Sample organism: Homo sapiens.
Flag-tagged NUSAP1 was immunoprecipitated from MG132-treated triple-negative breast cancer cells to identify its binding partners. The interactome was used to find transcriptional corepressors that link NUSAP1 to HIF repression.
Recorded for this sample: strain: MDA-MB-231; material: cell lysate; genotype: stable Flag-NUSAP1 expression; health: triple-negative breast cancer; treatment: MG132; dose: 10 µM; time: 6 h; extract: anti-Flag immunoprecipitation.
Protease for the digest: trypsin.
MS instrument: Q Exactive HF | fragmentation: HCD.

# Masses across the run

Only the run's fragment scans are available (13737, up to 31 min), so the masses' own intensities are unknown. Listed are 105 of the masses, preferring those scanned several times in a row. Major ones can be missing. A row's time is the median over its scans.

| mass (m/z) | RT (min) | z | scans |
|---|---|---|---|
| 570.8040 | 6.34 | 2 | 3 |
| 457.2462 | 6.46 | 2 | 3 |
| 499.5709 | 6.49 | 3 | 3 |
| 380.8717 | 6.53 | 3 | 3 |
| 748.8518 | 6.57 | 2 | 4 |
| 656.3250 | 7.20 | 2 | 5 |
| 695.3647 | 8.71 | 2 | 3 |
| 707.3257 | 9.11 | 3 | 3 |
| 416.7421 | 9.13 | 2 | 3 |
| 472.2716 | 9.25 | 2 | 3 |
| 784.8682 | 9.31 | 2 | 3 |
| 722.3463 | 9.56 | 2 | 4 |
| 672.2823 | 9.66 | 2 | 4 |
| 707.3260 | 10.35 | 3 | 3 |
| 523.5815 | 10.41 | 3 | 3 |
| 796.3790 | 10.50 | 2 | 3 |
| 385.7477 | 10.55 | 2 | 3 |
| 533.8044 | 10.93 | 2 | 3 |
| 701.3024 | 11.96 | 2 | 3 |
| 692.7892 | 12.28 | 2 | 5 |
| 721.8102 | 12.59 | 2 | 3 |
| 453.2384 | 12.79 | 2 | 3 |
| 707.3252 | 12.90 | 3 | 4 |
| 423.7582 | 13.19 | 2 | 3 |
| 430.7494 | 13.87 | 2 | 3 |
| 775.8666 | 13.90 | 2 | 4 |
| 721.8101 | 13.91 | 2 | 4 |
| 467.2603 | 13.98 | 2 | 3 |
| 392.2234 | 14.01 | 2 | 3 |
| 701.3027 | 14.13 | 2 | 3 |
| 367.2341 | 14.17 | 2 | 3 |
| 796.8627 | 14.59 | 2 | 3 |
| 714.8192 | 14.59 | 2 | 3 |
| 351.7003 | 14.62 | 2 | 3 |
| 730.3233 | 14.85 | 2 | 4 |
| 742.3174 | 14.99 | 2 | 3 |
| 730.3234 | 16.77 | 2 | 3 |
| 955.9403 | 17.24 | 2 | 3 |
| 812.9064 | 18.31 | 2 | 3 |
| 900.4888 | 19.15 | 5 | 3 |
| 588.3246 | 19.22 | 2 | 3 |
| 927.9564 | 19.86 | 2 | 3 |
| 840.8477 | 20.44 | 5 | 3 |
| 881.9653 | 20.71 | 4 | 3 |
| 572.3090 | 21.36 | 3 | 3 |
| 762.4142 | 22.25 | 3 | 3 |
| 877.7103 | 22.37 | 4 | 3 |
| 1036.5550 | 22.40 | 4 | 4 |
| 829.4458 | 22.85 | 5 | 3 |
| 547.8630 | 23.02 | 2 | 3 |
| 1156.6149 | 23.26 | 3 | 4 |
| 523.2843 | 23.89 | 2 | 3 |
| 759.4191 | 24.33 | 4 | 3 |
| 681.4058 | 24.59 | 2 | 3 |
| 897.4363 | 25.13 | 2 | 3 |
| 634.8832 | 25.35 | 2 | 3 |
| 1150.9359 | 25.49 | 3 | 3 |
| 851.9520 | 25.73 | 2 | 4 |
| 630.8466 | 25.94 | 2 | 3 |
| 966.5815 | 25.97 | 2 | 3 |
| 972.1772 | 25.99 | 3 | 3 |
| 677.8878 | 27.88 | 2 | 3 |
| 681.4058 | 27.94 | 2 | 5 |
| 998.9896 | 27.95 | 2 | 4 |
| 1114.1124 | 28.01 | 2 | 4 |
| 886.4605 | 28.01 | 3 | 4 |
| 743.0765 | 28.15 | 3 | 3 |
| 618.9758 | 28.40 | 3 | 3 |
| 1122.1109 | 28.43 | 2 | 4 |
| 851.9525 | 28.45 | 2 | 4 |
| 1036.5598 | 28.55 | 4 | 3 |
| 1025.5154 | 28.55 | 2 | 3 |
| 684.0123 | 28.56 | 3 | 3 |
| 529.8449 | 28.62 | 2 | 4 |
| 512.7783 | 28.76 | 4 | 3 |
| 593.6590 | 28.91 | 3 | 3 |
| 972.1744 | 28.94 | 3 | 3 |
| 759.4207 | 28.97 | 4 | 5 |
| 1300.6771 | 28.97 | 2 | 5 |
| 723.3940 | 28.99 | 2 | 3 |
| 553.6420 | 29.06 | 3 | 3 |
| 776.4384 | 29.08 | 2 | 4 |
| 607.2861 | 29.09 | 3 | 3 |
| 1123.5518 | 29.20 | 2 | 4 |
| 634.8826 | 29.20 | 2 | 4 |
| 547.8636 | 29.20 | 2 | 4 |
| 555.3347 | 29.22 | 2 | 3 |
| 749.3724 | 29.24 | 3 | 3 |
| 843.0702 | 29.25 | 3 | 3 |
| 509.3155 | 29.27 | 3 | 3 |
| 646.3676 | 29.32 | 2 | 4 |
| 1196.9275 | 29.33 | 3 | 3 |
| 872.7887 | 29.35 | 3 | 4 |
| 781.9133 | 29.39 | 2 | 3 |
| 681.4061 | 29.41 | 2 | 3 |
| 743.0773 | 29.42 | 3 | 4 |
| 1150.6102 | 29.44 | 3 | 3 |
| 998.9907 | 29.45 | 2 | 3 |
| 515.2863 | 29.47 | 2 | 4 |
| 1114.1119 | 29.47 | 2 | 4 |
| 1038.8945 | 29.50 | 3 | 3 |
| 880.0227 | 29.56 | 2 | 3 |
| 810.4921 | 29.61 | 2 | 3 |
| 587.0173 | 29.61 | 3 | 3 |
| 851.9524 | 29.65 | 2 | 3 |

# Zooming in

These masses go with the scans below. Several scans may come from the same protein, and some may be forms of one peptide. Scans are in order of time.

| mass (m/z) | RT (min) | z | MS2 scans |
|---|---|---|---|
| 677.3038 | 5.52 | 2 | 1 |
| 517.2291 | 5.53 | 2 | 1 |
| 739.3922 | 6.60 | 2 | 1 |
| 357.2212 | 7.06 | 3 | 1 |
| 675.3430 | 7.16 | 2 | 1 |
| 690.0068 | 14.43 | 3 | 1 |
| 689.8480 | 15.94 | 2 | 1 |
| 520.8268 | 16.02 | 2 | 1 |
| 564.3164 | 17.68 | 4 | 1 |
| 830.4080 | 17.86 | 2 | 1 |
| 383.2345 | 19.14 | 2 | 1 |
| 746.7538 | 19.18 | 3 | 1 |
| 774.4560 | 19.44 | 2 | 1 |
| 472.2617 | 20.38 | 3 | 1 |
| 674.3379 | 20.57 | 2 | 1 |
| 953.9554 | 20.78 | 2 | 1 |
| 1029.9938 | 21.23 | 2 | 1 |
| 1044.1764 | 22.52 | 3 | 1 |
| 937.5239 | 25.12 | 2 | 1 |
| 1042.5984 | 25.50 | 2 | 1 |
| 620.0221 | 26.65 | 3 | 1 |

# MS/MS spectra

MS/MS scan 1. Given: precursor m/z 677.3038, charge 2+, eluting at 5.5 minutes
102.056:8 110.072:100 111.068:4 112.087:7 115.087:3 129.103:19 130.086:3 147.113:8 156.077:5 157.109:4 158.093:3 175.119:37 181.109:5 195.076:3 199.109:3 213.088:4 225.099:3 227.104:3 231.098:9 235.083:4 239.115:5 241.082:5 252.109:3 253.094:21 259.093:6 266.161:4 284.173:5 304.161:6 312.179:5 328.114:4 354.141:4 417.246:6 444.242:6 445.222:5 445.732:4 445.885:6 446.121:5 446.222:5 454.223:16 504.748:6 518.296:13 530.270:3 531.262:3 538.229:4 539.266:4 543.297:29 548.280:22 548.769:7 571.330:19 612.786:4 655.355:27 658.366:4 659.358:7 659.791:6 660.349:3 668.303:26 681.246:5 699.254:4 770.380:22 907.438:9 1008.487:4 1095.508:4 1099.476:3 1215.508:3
Labelled peaks: 175.119 y1, 304.161 y2, 417.246 y3, 518.296 y4, 655.355 y5, 770.380 y6, 907.438 y7, 454.223 y7^2+, 1008.487 y8, 504.748 y8^2+, 1095.508 y9, 612.786 y10^2+, 259.093 b2, 699.254 b6, 157.109 y1-H2O, 158.093 y1-NH3, 445.222 y7-H2O^2+, 241.082 b2-H2O, 328.114 b3-H2O, 681.246 b6-H2O, 102.056 a1, 231.098 a2, 668.303 precursor-H2O^2+, 225.099 HD-CO internal, 239.115 TH internal, 253.094 HD internal, 354.141 THD internal, 110.072 imm. H, 112.087 imm. R-NH3
Likeliest peptide: EESTHDHTIER (very high, 99%)
From: RNA-binding protein 6 (RBM6, P78332)

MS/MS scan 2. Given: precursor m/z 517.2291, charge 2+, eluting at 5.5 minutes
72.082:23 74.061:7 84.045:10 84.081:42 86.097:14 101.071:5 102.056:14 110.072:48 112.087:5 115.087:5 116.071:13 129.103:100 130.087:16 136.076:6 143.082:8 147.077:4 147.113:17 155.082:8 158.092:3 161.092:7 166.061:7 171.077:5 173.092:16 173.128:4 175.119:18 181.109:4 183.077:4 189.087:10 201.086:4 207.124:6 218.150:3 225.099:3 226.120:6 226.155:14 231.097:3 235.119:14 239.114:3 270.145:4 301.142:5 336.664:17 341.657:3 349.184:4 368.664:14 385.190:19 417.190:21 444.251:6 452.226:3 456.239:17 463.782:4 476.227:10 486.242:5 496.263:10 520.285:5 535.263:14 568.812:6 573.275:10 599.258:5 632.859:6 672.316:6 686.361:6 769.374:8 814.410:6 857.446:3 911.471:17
Labelled peaks: 175.119 y1, 452.226 y3, 599.258 y4, 368.664 y5^2+, 417.190 y6^2+, 201.086 b2, 158.092 y1-NH3, 535.263 y4-CH4SO, 336.664 y5-CH4SO^2+, 769.374 y6-CH4SO, 385.190 y6-CH4SO^2+, 183.077 b2-H2O, 102.056 a1, 173.092 a2, 270.145 a3, 84.045 imm. E-H2O, 110.072 imm. H, 112.087 imm. R-NH3, 136.076 imm. Y
Likeliest peptide: EAPHM[Oxidation]NYR (very high, 99%)
From: RNA-binding protein 6 (RBM6, P78332)
Probable second peptide in the scan: STVKPKPQLSHSSR [z=3] - 189.087 b2, 349.184 y3, 486.242 y4, 573.275 y5, 686.361 y6, 911.471 y8

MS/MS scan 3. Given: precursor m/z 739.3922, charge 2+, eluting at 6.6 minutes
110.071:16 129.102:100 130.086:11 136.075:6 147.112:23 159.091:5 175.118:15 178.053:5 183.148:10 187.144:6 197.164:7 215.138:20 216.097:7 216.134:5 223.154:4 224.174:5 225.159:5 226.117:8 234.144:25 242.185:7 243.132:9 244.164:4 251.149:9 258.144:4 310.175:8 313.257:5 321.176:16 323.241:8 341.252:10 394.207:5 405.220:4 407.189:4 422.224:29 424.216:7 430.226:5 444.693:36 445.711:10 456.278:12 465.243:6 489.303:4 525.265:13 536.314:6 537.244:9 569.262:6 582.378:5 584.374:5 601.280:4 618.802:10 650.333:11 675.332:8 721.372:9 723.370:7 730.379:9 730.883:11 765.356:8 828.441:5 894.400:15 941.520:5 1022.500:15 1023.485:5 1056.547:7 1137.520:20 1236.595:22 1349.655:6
Labelled peaks: 147.112 y1, 234.144 y2, 321.176 y3, 422.224 y4, 537.244 y5, 650.333 y6, 765.356 y7, 894.400 y8, 1022.500 y9, 1137.520 y10, 569.262 y10^2+, 1236.595 y11, 618.802 y11^2+, 1349.655 y12, 675.332 y12^2+, 242.185 b2, 341.252 b3, 456.278 b4, 584.374 b5, 828.441 b7, 941.520 b8, 1056.547 b9, 129.102 y1-H2O, 130.086 y1-NH3, 216.134 y2-H2O, 224.174 b2-H2O, 225.159 b2-NH3, 323.241 b3-H2O, 313.257 a3, 730.379 precursor-H2O^2+, 730.883 precursor-NH3^2+, 258.144 KE internal
Likeliest peptide: KLVDKEDIDTSSK (very high, 99%)
From: RNA-binding protein 6 (RBM6, P78332)

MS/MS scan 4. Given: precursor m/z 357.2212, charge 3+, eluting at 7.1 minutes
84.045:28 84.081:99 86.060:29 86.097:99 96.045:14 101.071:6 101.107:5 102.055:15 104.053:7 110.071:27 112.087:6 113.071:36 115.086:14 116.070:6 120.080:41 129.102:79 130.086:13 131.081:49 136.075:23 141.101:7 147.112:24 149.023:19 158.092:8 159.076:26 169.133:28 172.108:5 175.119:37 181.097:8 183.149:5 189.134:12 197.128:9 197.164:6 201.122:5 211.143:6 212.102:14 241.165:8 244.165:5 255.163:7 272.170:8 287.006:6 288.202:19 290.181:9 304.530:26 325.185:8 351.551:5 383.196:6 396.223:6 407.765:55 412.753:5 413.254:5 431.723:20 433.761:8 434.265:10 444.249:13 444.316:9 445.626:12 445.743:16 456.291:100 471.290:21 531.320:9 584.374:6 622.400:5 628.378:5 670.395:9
Labelled peaks: 175.119 y1, 272.170 y2, 628.378 y5, 670.395 b6, 158.092 y1-NH3, 351.551 precursor-NH3^3+, 84.081 imm. K-NH3, 86.097 imm. L/I, 101.107 imm. K, 112.087 imm. R-NH3
Likeliest peptide: TARIIDKPR (moderate, 70%) or none of these (very low, 30%)
From: Selenide, water dikinase 1 (SEPHS1, P49903) (or a close relative), if the peptide is right

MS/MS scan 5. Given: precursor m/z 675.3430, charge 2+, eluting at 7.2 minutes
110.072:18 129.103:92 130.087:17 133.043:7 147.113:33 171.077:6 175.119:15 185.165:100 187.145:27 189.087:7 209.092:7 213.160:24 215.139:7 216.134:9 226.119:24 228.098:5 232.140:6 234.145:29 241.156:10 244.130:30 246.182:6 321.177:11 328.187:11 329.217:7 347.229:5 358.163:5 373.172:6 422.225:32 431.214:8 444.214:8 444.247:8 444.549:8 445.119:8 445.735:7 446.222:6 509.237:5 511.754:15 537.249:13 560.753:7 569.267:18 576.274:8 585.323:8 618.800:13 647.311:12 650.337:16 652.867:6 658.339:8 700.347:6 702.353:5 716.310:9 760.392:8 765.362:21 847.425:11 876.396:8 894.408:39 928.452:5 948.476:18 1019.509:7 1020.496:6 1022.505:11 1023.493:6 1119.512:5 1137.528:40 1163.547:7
Against scan 3, this peptide measures about 128.10 Da lighter. The peaks in common include that scan's y5, y6, y7, y8, y9, y10, y10^2+ and y11^2+. Moved by the same mass: that scan's b3 to 213.160 (b2 here), b4 to 328.187 (b3 here), b7 to 700.347 (b6 here).
Labelled peaks: 147.113 y1, 234.145 y2, 321.177 y3, 422.225 y4, 537.249 y5, 650.337 y6, 765.362 y7, 894.408 y8, 1022.505 y9, 511.754 y9^2+, 1137.528 y10, 569.267 y10^2+, 618.800 y11^2+, 213.160 b2, 328.187 b3, 585.323 b5, 700.347 b6, 129.103 y1-H2O, 130.087 y1-NH3, 216.134 y2-H2O, 876.396 y8-H2O, 1119.512 y10-H2O, 560.753 y10-NH3^2+, 185.165 a2, 171.077 TS-H2O internal, 189.087 TS internal, 244.130 DK internal, 358.163 EDI internal, 373.172 DKE internal
Likeliest peptide: LVDKEDIDTSSK (very high, 99%)
From: RNA-binding protein 6 (RBM6, P78332)

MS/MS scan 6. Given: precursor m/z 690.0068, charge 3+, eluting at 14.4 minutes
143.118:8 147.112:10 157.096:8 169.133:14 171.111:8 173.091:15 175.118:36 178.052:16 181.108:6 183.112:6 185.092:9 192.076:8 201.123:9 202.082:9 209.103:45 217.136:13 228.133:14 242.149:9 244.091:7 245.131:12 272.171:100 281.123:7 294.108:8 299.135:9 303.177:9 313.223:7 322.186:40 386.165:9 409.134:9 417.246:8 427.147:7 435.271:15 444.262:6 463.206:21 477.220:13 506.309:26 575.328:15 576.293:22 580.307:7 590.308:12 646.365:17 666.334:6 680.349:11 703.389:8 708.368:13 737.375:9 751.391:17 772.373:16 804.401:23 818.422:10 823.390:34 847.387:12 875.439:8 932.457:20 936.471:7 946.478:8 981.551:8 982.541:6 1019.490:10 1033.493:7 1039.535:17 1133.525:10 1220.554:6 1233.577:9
Labelled peaks: -
Likeliest peptide: no confident match

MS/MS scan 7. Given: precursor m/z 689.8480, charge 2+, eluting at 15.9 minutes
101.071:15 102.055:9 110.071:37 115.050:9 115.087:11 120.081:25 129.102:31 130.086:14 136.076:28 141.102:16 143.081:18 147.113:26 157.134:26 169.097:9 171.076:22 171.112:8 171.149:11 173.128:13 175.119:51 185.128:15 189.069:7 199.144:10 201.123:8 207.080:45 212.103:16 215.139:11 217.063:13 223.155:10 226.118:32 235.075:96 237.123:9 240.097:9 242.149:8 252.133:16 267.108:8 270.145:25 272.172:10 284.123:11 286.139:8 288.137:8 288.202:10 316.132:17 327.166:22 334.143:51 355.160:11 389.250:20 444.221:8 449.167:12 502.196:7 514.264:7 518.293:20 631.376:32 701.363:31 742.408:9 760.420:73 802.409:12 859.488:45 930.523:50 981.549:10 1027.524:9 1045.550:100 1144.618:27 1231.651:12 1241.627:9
Labelled peaks: 175.119 y1, 288.202 y2, 389.250 y3, 518.293 y4, 631.376 y5, 760.420 y6, 859.488 y7, 930.523 y8, 1045.550 y9, 1144.618 y10, 1231.651 y11, 235.075 b2, 334.143 b3, 449.167 b4, 742.408 y6-H2O, 171.076 b2-CH4SO, 217.063 b2-H2O, 270.145 b3-CH4SO, 316.132 b3-H2O, 502.196 b5-H2O, 207.080 a2, 171.112 AV internal, 215.139 TL internal, 286.139 VDA internal, 102.055 imm. E
Likeliest peptide: M[Oxidation]SVDAVEIETLR (very high, 99%)
From: General transcription factor II-I (GTF2I, P78347)

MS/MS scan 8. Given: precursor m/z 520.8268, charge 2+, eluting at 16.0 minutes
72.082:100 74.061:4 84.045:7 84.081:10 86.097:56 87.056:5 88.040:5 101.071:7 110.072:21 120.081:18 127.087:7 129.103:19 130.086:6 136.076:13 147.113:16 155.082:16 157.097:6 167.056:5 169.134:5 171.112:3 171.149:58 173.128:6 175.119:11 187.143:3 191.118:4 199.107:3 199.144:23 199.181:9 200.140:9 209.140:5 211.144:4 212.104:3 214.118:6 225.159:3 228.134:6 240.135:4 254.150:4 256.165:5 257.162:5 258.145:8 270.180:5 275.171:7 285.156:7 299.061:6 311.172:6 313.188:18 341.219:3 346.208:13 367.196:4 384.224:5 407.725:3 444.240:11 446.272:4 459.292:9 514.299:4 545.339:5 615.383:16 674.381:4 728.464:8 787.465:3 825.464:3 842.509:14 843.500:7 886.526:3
Labelled peaks: 147.113 y1, 275.171 y2, 346.208 y3, 459.292 y4, 615.383 y6, 728.464 y7, 842.509 y8, 199.144 b2, 313.188 b3, 129.103 y1-H2O, 130.086 y1-NH3, 257.162 y2-H2O, 258.145 y2-NH3, 171.149 a2, 157.097 GV internal, 171.112 LG internal, 200.140 NL-CO internal, 214.118 VN internal, 228.134 NL internal, 270.180 LGV internal, 285.156 NLG internal, 341.219 GVLA internal, 384.224 VNLG internal, 72.082 imm. V, 84.045 imm. Q-NH3, 84.081 imm. K-NH3, 86.097 imm. L/I, 87.056 imm. N, 101.071 imm. Q
Likeliest peptide: VVNLGVLAQK (very high, 99%)
From: WD repeat-containing protein 36 (WDR36, Q8NI36)

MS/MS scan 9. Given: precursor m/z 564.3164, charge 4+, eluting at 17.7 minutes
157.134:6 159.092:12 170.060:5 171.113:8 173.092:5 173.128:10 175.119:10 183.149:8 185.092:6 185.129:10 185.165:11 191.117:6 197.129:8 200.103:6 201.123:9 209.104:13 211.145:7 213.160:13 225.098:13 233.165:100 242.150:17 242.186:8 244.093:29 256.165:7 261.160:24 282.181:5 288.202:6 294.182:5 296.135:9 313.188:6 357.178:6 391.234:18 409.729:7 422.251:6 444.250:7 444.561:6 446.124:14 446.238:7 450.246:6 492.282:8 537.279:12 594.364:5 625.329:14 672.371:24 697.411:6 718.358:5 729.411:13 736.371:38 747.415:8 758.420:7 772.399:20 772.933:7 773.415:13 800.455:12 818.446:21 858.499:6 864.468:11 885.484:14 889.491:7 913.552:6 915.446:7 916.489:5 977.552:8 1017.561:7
Labelled peaks: 294.182 y2, 391.234 y3, 492.282 y4, 736.371 y6, 864.468 y7, 977.552 y8, 729.411 y13^2+, 772.933 y14^2+, 261.160 b2, 718.358 y6-H2O, 913.552 y8-CH4SO, 672.371 y12-NH3^2+, 697.411 y13-CH4SO^2+, 233.165 a2, 242.150 AAV internal, 256.165 LAA internal, 282.181 PLA internal, 296.135 AHS internal, 313.188 AQL internal, 594.364 PLAAQL internal
Likeliest peptide: FLAAVAHSPLAAQLKPM[Oxidation]TPFK (high, 90%)
From: Helicase MOV-10 (MOV10, Q9HCE1)

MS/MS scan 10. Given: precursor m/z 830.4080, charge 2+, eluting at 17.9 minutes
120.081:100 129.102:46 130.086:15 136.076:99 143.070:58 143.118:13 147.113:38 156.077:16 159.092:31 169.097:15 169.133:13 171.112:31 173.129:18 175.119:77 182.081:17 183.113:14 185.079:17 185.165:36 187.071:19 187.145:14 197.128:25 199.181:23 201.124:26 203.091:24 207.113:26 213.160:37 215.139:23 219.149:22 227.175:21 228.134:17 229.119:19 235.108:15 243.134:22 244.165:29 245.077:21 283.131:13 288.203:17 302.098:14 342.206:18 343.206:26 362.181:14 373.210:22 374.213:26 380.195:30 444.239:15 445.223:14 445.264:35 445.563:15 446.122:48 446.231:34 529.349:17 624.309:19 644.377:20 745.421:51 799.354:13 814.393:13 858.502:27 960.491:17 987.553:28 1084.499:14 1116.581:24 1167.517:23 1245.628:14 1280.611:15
Labelled peaks: 175.119 y1, 288.203 y2, 529.349 y4, 745.421 y6, 858.502 y7, 987.553 y8, 1116.581 y9, 1245.628 y10, 171.112 b2, 143.118 a2
Likeliest peptide: LGEDEEELSELQLR (very high, 99%)
From: Zinc finger C3H1 domain-containing protein (ZFC3H1, O60293)

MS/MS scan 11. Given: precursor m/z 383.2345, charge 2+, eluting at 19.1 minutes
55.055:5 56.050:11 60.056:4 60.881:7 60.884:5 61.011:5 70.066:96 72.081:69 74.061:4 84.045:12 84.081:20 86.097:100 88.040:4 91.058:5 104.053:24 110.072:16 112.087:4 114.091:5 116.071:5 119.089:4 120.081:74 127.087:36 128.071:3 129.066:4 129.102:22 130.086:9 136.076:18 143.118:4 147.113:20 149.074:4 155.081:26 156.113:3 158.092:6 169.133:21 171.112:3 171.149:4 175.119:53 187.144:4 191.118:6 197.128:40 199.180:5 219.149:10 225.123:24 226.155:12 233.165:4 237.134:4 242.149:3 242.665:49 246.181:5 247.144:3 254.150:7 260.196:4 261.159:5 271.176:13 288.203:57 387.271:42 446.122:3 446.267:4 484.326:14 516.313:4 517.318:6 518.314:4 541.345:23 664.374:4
Labelled peaks: 175.119 y1, 288.203 y2, 387.271 y3, 484.326 y4, 242.665 y4^2+, 541.345 y5, 271.176 y5^2+, 225.123 b2, 158.092 y1-NH3, 84.045 a1, 197.128 a2, 254.150 a3, 127.087 GP-CO internal, 143.118 LG-CO internal, 155.081 GP internal, 171.112 LG internal, 70.066 imm. P, 72.081 imm. V, 86.097 imm. L/I, 112.087 imm. R-NH3
Likeliest peptide: [Gln->pyro-Glu]-QLGPVLR (very high, 98%)
From: Helicase MOV-10 (MOV10, Q9HCE1)

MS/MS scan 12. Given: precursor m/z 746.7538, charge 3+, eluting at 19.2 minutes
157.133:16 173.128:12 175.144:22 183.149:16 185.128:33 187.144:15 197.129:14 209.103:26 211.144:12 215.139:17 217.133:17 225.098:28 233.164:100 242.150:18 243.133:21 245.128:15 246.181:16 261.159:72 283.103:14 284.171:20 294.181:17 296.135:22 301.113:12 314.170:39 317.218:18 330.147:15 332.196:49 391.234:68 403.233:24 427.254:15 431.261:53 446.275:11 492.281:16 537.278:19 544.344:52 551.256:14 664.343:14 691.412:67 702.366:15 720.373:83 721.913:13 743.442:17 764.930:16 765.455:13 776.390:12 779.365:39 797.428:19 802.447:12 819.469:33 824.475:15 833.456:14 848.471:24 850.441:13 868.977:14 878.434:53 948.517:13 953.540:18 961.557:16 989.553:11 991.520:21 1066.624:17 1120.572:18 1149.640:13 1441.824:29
Compared with scan 9, this peptide measures about 16.00 Da lighter. Shared peaks include that scan's b2, y2, y3 and y4. Moved by the same mass, divided by the ion's charge: that scan's y6 to 720.373, y7 to 848.471, y8 to 961.557, y14^2+ to 764.930.
Labelled peaks: 294.181 y2, 391.234 y3, 492.281 y4, 720.373 y6, 848.471 y7, 961.557 y8, 1441.824 y13, 764.930 y14^2+, 833.456 y15^2+, 868.977 y16^2+, 989.553 y19^2+, 261.159 b2, 332.196 b3, 403.233 b4, 797.428 b8, 1149.640 b12, 702.366 y6-H2O, 233.164 a2, 242.150 AAV internal, 296.135 AHS internal, 330.147 PMT internal
Likeliest peptide: FLAAVAHSPLAAQLKPMTPFK (very high, 99%)
From: Helicase MOV-10 (MOV10, Q9HCE1)

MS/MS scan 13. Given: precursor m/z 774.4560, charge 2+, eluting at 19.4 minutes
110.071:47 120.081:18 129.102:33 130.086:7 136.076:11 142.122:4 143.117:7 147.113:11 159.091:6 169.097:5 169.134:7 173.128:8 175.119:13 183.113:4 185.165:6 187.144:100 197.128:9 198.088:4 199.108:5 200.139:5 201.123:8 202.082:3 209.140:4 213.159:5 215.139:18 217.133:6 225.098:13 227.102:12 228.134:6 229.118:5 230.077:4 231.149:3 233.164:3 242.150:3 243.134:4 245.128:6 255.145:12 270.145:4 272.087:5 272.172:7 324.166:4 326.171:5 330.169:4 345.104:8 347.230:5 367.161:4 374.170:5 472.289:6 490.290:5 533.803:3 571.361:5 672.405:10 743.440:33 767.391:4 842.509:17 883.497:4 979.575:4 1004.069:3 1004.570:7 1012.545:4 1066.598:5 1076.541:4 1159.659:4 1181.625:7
Labelled peaks: 147.113 y1, 347.230 y3, 1159.659 y10, 129.102 y1-H2O, 130.086 y1-NH3, 120.081 imm. F
Likeliest peptide: KFLETVELQISLK (high, 90%)
From: Large ribosomal subunit protein uL1 (RPL10A, P62906)

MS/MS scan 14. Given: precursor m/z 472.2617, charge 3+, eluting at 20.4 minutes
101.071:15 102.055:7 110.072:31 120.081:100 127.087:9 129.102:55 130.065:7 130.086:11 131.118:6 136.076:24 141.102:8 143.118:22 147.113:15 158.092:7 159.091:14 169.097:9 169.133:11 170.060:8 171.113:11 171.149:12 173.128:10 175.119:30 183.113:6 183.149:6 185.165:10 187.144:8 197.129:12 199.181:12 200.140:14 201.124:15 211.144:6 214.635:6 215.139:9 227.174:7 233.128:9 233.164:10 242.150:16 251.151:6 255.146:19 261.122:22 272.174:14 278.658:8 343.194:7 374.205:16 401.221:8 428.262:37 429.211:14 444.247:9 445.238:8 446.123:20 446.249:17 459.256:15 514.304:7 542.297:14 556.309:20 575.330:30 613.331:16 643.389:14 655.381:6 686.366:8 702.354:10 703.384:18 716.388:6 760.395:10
Labelled peaks: 147.113 y1, 459.256 y5, 556.309 y6, 278.658 y6^2+, 613.331 y7, 760.395 y8, 169.097 b2, 429.211 b4, 542.297 b5, 655.381 b6, 129.102 y1-H2O, 130.086 y1-NH3, 141.102 a2, 401.221 a4, 514.304 a5, 374.205 PYI internal, 120.081 imm. F, 136.076 imm. Y
Likeliest peptide: PAPYIIFGPPGTGK (very high, 99%)
From: Helicase MOV-10 (MOV10, Q9HCE1)

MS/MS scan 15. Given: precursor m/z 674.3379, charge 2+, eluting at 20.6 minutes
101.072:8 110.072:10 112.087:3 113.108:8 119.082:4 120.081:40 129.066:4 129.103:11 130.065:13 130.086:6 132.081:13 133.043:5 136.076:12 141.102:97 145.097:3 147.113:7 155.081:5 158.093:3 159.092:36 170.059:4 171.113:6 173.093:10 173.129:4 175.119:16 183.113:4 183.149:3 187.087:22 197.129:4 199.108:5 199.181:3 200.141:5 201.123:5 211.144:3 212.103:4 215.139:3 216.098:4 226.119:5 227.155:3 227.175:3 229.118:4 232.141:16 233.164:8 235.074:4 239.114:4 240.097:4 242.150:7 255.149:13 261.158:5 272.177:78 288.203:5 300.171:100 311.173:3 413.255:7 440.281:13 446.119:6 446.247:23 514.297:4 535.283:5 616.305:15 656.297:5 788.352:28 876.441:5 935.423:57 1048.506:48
Labelled peaks: 175.119 y1, 232.141 y2, 616.305 y6, 788.352 y8, 935.423 y9, 1048.506 y10, 300.171 b2, 413.255 b3, 158.093 y1-NH3, 656.297 y7-NH3, 272.177 a2, 155.081 GP internal, 171.113 PT-CO internal, 199.108 PT internal, 233.164 IF-CO internal, 261.158 IF internal, 112.087 imm. R-NH3, 120.081 imm. F, 159.092 imm. W
Likeliest peptide: IWIFDGPTGEGR (very high, 99%)
From: WD repeat-containing protein 36 (WDR36, Q8NI36)

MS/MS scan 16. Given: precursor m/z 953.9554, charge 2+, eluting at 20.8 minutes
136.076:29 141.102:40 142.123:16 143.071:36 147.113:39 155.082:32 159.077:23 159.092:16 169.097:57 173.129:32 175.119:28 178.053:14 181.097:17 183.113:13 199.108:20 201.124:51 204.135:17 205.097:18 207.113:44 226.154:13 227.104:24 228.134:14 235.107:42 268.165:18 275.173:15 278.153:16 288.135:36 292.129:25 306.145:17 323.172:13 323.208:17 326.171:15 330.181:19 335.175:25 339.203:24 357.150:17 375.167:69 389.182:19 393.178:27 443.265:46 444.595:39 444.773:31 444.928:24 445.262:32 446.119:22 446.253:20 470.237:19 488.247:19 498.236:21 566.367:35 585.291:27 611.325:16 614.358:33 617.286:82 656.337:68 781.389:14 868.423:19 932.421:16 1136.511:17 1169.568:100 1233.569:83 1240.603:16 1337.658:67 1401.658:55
Labelled peaks: 147.113 y1, 278.153 y2, 335.175 y3, 498.236 y4, 611.325 y5, 932.421 y8, 1136.511 y10, 1233.569 y11, 617.286 y11^2+, 1401.658 y13, 201.124 b2, 781.389 y7-CH4SO, 868.423 y8-CH4SO, 1169.568 y11-CH4SO, 585.291 y11-CH4SO^2+, 1240.603 y12-CH4SO, 1337.658 y13-CH4SO, 183.113 b2-H2O, 330.181 b3-H2O, 488.247 b5-H2O, 656.337 b7-H2O, 173.129 a2, 288.135 FGT-H2O internal, 292.129 SFG internal, 306.145 FGT internal, 323.172 PAPG internal, 389.182 PGFS internal, 393.178 SFGT internal, 470.237 PAPGF internal, 136.076 imm. Y
Likeliest peptide: ISFGTPAPGFSSM[Oxidation]LYGMK (very high, 99%)
From: Helicase MOV-10 (MOV10, Q9HCE1)

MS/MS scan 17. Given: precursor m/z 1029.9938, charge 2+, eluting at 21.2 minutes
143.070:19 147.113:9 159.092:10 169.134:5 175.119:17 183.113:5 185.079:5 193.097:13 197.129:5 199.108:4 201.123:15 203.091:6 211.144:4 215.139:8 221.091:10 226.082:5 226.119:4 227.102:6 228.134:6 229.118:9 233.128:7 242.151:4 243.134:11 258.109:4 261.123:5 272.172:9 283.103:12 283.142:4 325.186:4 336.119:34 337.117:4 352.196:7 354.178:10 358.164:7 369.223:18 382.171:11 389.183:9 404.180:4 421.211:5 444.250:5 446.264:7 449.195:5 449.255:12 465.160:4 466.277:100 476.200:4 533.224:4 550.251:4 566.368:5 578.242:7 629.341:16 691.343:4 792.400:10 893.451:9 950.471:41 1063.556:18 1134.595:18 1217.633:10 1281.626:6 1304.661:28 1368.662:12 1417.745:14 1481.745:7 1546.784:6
Labelled peaks: 175.119 y1, 272.172 y2, 369.223 y3, 466.277 y4, 629.341 y5, 792.400 y6, 893.451 y7, 950.471 y8, 1063.556 y9, 1134.595 y10, 1281.626 y11, 1368.662 y12, 1481.745 y13, 221.091 b2, 336.119 b3, 578.242 b5, 352.196 y3-NH3, 449.255 y4-NH3, 1217.633 y11-CH4SO, 1304.661 y12-CH4SO, 1417.745 y13-CH4SO, 1546.784 y14-CH4SO, 193.097 a2, 550.251 a5, 183.113 LS-H2O internal, 201.123 LS internal, 215.139 LE-CO internal, 229.118 DL internal, 233.128 YP-CO internal, 242.151 ALG internal, 243.134 LE internal, 261.123 YP internal, 358.164 DLE internal, 389.183 M[Oxidation]ALG internal
Likeliest peptide: GYDLELSM[Oxidation]ALGTYYPPPR (very high, 99%)
From: Helicase MOV-10 (MOV10, Q9HCE1)

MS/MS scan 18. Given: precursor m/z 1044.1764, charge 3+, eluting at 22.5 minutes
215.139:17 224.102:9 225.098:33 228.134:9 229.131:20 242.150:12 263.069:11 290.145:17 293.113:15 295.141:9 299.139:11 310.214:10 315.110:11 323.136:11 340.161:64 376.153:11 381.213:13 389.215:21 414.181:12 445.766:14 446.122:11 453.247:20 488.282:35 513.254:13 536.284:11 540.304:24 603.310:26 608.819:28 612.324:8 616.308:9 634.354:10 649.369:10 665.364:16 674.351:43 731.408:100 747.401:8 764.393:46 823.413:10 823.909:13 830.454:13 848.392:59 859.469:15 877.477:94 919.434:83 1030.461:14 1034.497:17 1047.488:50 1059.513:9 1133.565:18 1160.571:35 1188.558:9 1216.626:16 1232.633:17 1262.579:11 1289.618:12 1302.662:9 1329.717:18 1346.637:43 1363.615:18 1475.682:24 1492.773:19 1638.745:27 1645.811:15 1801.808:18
Labelled peaks: 290.145 y2, 389.215 y3, 488.282 y4, 603.310 y5, 674.351 y6, 848.392 y7, 919.434 y8, 1047.488 y9, 1160.571 y10, 1289.618 y11, 1346.637 y12, 1475.682 y13, 1638.745 y14, 1801.808 y15, 225.098 b2, 536.284 b5, 649.369 b6, 764.393 b7, 877.477 b8, 1216.626 b11, 608.819 b11^2+, 1329.717 b12, 665.364 b12^2+, 1492.773 b13, 1030.461 y9-NH3, 859.469 b8-H2O, 1133.565 b20-NH3^2+, 215.139 TI internal, 242.150 QL internal, 293.113 YE internal, 340.161 PNQ internal, 453.247 IPNQ internal, 540.304 PTILD internal, 616.308 PNQLY internal
Likeliest peptide: SHPTILDIPNQLYYEGELQAC[Propionamide]ADVVDR (high, 90%)
From: Helicase MOV-10 (MOV10, Q9HCE1)

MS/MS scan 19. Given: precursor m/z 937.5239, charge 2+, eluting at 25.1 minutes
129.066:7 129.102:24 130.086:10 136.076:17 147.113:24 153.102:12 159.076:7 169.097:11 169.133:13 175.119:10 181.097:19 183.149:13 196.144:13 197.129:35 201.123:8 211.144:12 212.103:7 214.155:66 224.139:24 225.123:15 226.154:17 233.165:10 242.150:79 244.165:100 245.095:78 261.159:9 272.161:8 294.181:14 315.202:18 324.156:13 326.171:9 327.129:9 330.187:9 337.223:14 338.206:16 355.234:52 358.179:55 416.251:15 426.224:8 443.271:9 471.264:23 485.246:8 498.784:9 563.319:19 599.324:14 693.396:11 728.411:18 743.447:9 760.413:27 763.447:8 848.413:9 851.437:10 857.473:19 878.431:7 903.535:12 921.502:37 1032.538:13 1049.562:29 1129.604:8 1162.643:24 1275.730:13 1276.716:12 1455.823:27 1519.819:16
Labelled peaks: 147.113 y1, 244.165 y2, 315.202 y3, 416.251 y4, 563.319 y5, 921.502 y9, 1049.562 y10, 1162.643 y11, 1275.730 y12, 1519.819 y14, 760.413 y14^2+, 242.150 b2, 355.234 b3, 599.324 b5, 129.102 y1-H2O, 130.086 y1-NH3, 226.154 y2-H2O, 1032.538 y10-NH3, 1455.823 y14-CH4SO, 728.411 y14-CH4SO^2+, 224.139 b2-H2O, 225.123 b2-NH3, 337.223 b3-H2O, 338.206 b3-NH3, 214.155 a2, 159.076 GT internal, 169.097 AP internal, 183.149 LP-CO internal, 201.123 SI internal, 211.144 LP internal, 233.165 IF-CO internal, 245.095 PM[Oxidation] internal, 261.159 IF internal, 358.179 LPM[Oxidation] internal, 471.264 LLPM[Oxidation] internal
Likeliest peptide: QLLPM[Oxidation]LLQGTSIFTAPK (very high, 99%)
From: Helicase MOV-10 (MOV10, Q9HCE1)

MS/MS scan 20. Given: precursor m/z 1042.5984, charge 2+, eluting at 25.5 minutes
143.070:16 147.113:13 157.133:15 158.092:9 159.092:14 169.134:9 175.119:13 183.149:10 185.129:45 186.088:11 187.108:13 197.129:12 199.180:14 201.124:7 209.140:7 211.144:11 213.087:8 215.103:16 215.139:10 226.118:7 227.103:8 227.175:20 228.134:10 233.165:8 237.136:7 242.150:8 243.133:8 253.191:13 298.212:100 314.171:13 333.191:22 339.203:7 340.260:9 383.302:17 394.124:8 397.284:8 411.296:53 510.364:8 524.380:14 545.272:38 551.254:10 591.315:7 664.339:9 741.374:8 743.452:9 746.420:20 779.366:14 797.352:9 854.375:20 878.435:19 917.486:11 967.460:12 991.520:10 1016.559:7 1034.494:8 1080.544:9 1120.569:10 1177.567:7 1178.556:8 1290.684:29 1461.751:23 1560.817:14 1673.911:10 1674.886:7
Labelled peaks: 147.113 y1, 333.191 y2, 545.272 y4, 797.352 y6, 854.375 y7, 967.460 y8, 1080.544 y9, 1290.684 y11, 1461.751 y13, 1560.817 y14, 1673.911 y15, 185.129 b2, 298.212 b3, 411.296 b4, 524.380 b5, 157.133 a2, 383.302 a4, 183.149 PL-CO internal, 199.180 LL-CO internal, 211.144 PL internal, 213.087 DP internal, 227.175 LL internal, 340.260 LLI internal, 397.284 LLLG internal, 159.092 imm. W
Likeliest peptide: ALLIIVGNPLLLGHDPDWK (very high, 99%)
From: Helicase MOV-10 (MOV10, Q9HCE1)

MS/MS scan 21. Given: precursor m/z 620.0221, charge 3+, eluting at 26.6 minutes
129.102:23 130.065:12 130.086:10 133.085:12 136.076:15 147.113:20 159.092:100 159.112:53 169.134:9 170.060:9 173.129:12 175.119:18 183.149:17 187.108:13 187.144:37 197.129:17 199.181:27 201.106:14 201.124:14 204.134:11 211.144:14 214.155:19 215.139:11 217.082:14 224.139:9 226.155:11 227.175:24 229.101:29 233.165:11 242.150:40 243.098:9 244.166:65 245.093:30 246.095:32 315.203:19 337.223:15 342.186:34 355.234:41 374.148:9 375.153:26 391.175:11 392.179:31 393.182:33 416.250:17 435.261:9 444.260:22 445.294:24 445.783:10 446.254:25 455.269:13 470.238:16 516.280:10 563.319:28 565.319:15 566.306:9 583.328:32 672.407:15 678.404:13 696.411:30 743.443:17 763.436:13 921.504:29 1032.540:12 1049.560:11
Against scan 19, the neutral mass is about 15.99 Da lighter. Recurring here: that scan's b3, y1, y2, y3, y4, y5, y9 and y10. Shifted by that mass: scan 19's b5 to 583.328.
Labelled peaks: 147.113 y1, 244.166 y2, 315.203 y3, 416.250 y4, 563.319 y5, 763.436 y7, 921.504 y9, 1049.560 y10, 242.150 b2, 355.234 b3, 583.328 b5, 696.411 b6, 129.102 y1-H2O, 130.086 y1-NH3, 226.155 y2-H2O, 1032.540 y10-NH3, 516.280 y10-H2O^2+, 224.139 b2-H2O, 337.223 b3-H2O, 435.261 b4-NH3, 565.319 b5-H2O, 566.306 b5-NH3, 678.404 b6-H2O, 214.155 a2, 342.186 LPM internal, 455.269 LLPM internal
Likeliest peptide: QLLPMLLQGTSIFTAPK (very high, 99%)
From: Helicase MOV-10 (MOV10, Q9HCE1)

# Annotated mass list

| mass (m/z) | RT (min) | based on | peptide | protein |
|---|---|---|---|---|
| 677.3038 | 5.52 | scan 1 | EESTHDHTIER | RBM6 |
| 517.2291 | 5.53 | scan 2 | EAPHM[Oxidation]NYR | RBM6 |
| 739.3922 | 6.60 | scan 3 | KLVDKEDIDTSSK | RBM6 |
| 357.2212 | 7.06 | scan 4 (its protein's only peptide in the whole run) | TARIIDKPR (uncertain) | SEPHS1 (or a close relative), if the peptide is right (rests on one peptide) |
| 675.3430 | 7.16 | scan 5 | LVDKEDIDTSSK | RBM6 |
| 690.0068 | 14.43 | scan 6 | unlabelled | - |
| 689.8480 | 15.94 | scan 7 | M[Oxidation]SVDAVEIETLR | GTF2I |
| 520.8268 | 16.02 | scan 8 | VVNLGVLAQK | WDR36 |
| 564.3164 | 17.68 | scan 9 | FLAAVAHSPLAAQLKPM[Oxidation]TPFK | MOV10 |
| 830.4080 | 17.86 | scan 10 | LGEDEEELSELQLR | ZFC3H1 |
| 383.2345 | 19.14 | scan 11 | [Gln->pyro-Glu]-QLGPVLR | MOV10 |
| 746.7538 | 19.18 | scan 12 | FLAAVAHSPLAAQLKPMTPFK | MOV10 |
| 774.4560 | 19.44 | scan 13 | KFLETVELQISLK | RPL10A |
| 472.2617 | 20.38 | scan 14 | PAPYIIFGPPGTGK | MOV10 |
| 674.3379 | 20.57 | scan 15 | IWIFDGPTGEGR | WDR36 |
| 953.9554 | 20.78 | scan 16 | ISFGTPAPGFSSM[Oxidation]LYGMK | MOV10 |
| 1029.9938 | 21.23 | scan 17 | GYDLELSM[Oxidation]ALGTYYPPPR | MOV10 |
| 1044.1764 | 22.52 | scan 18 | SHPTILDIPNQLYYEGELQAC[Propionamide]ADVVDR | MOV10 |
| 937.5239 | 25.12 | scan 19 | QLLPM[Oxidation]LLQGTSIFTAPK | MOV10 |
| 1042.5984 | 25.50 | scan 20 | ALLIIVGNPLLLGHDPDWK | MOV10 |
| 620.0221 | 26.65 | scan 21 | QLLPMLLQGTSIFTAPK | MOV10 |

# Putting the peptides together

- Scans 1, 2, 3 and 5: 4 peptides of RNA-binding protein 6 (RBM6, P78332). These scans cover residues 149-156, 314-324 and 1042-1054 of its 1123 residues.
- Scans 8 and 15: 2 peptides of WD repeat-containing protein 36 (WDR36, Q8NI36). These scans cover residues 303-314 and 759-768 of its 895 residues.
- Scans 9, 11, 12, 14, 16, 17, 18, 19, 20 and 21: 8 peptides of Helicase MOV-10 (MOV10, Q9HCE1). These scans cover residues 45-62, 237-257, 282-299, 302-318, 517-530, 683-689, 734-760 and 914-932 of its 1003 residues.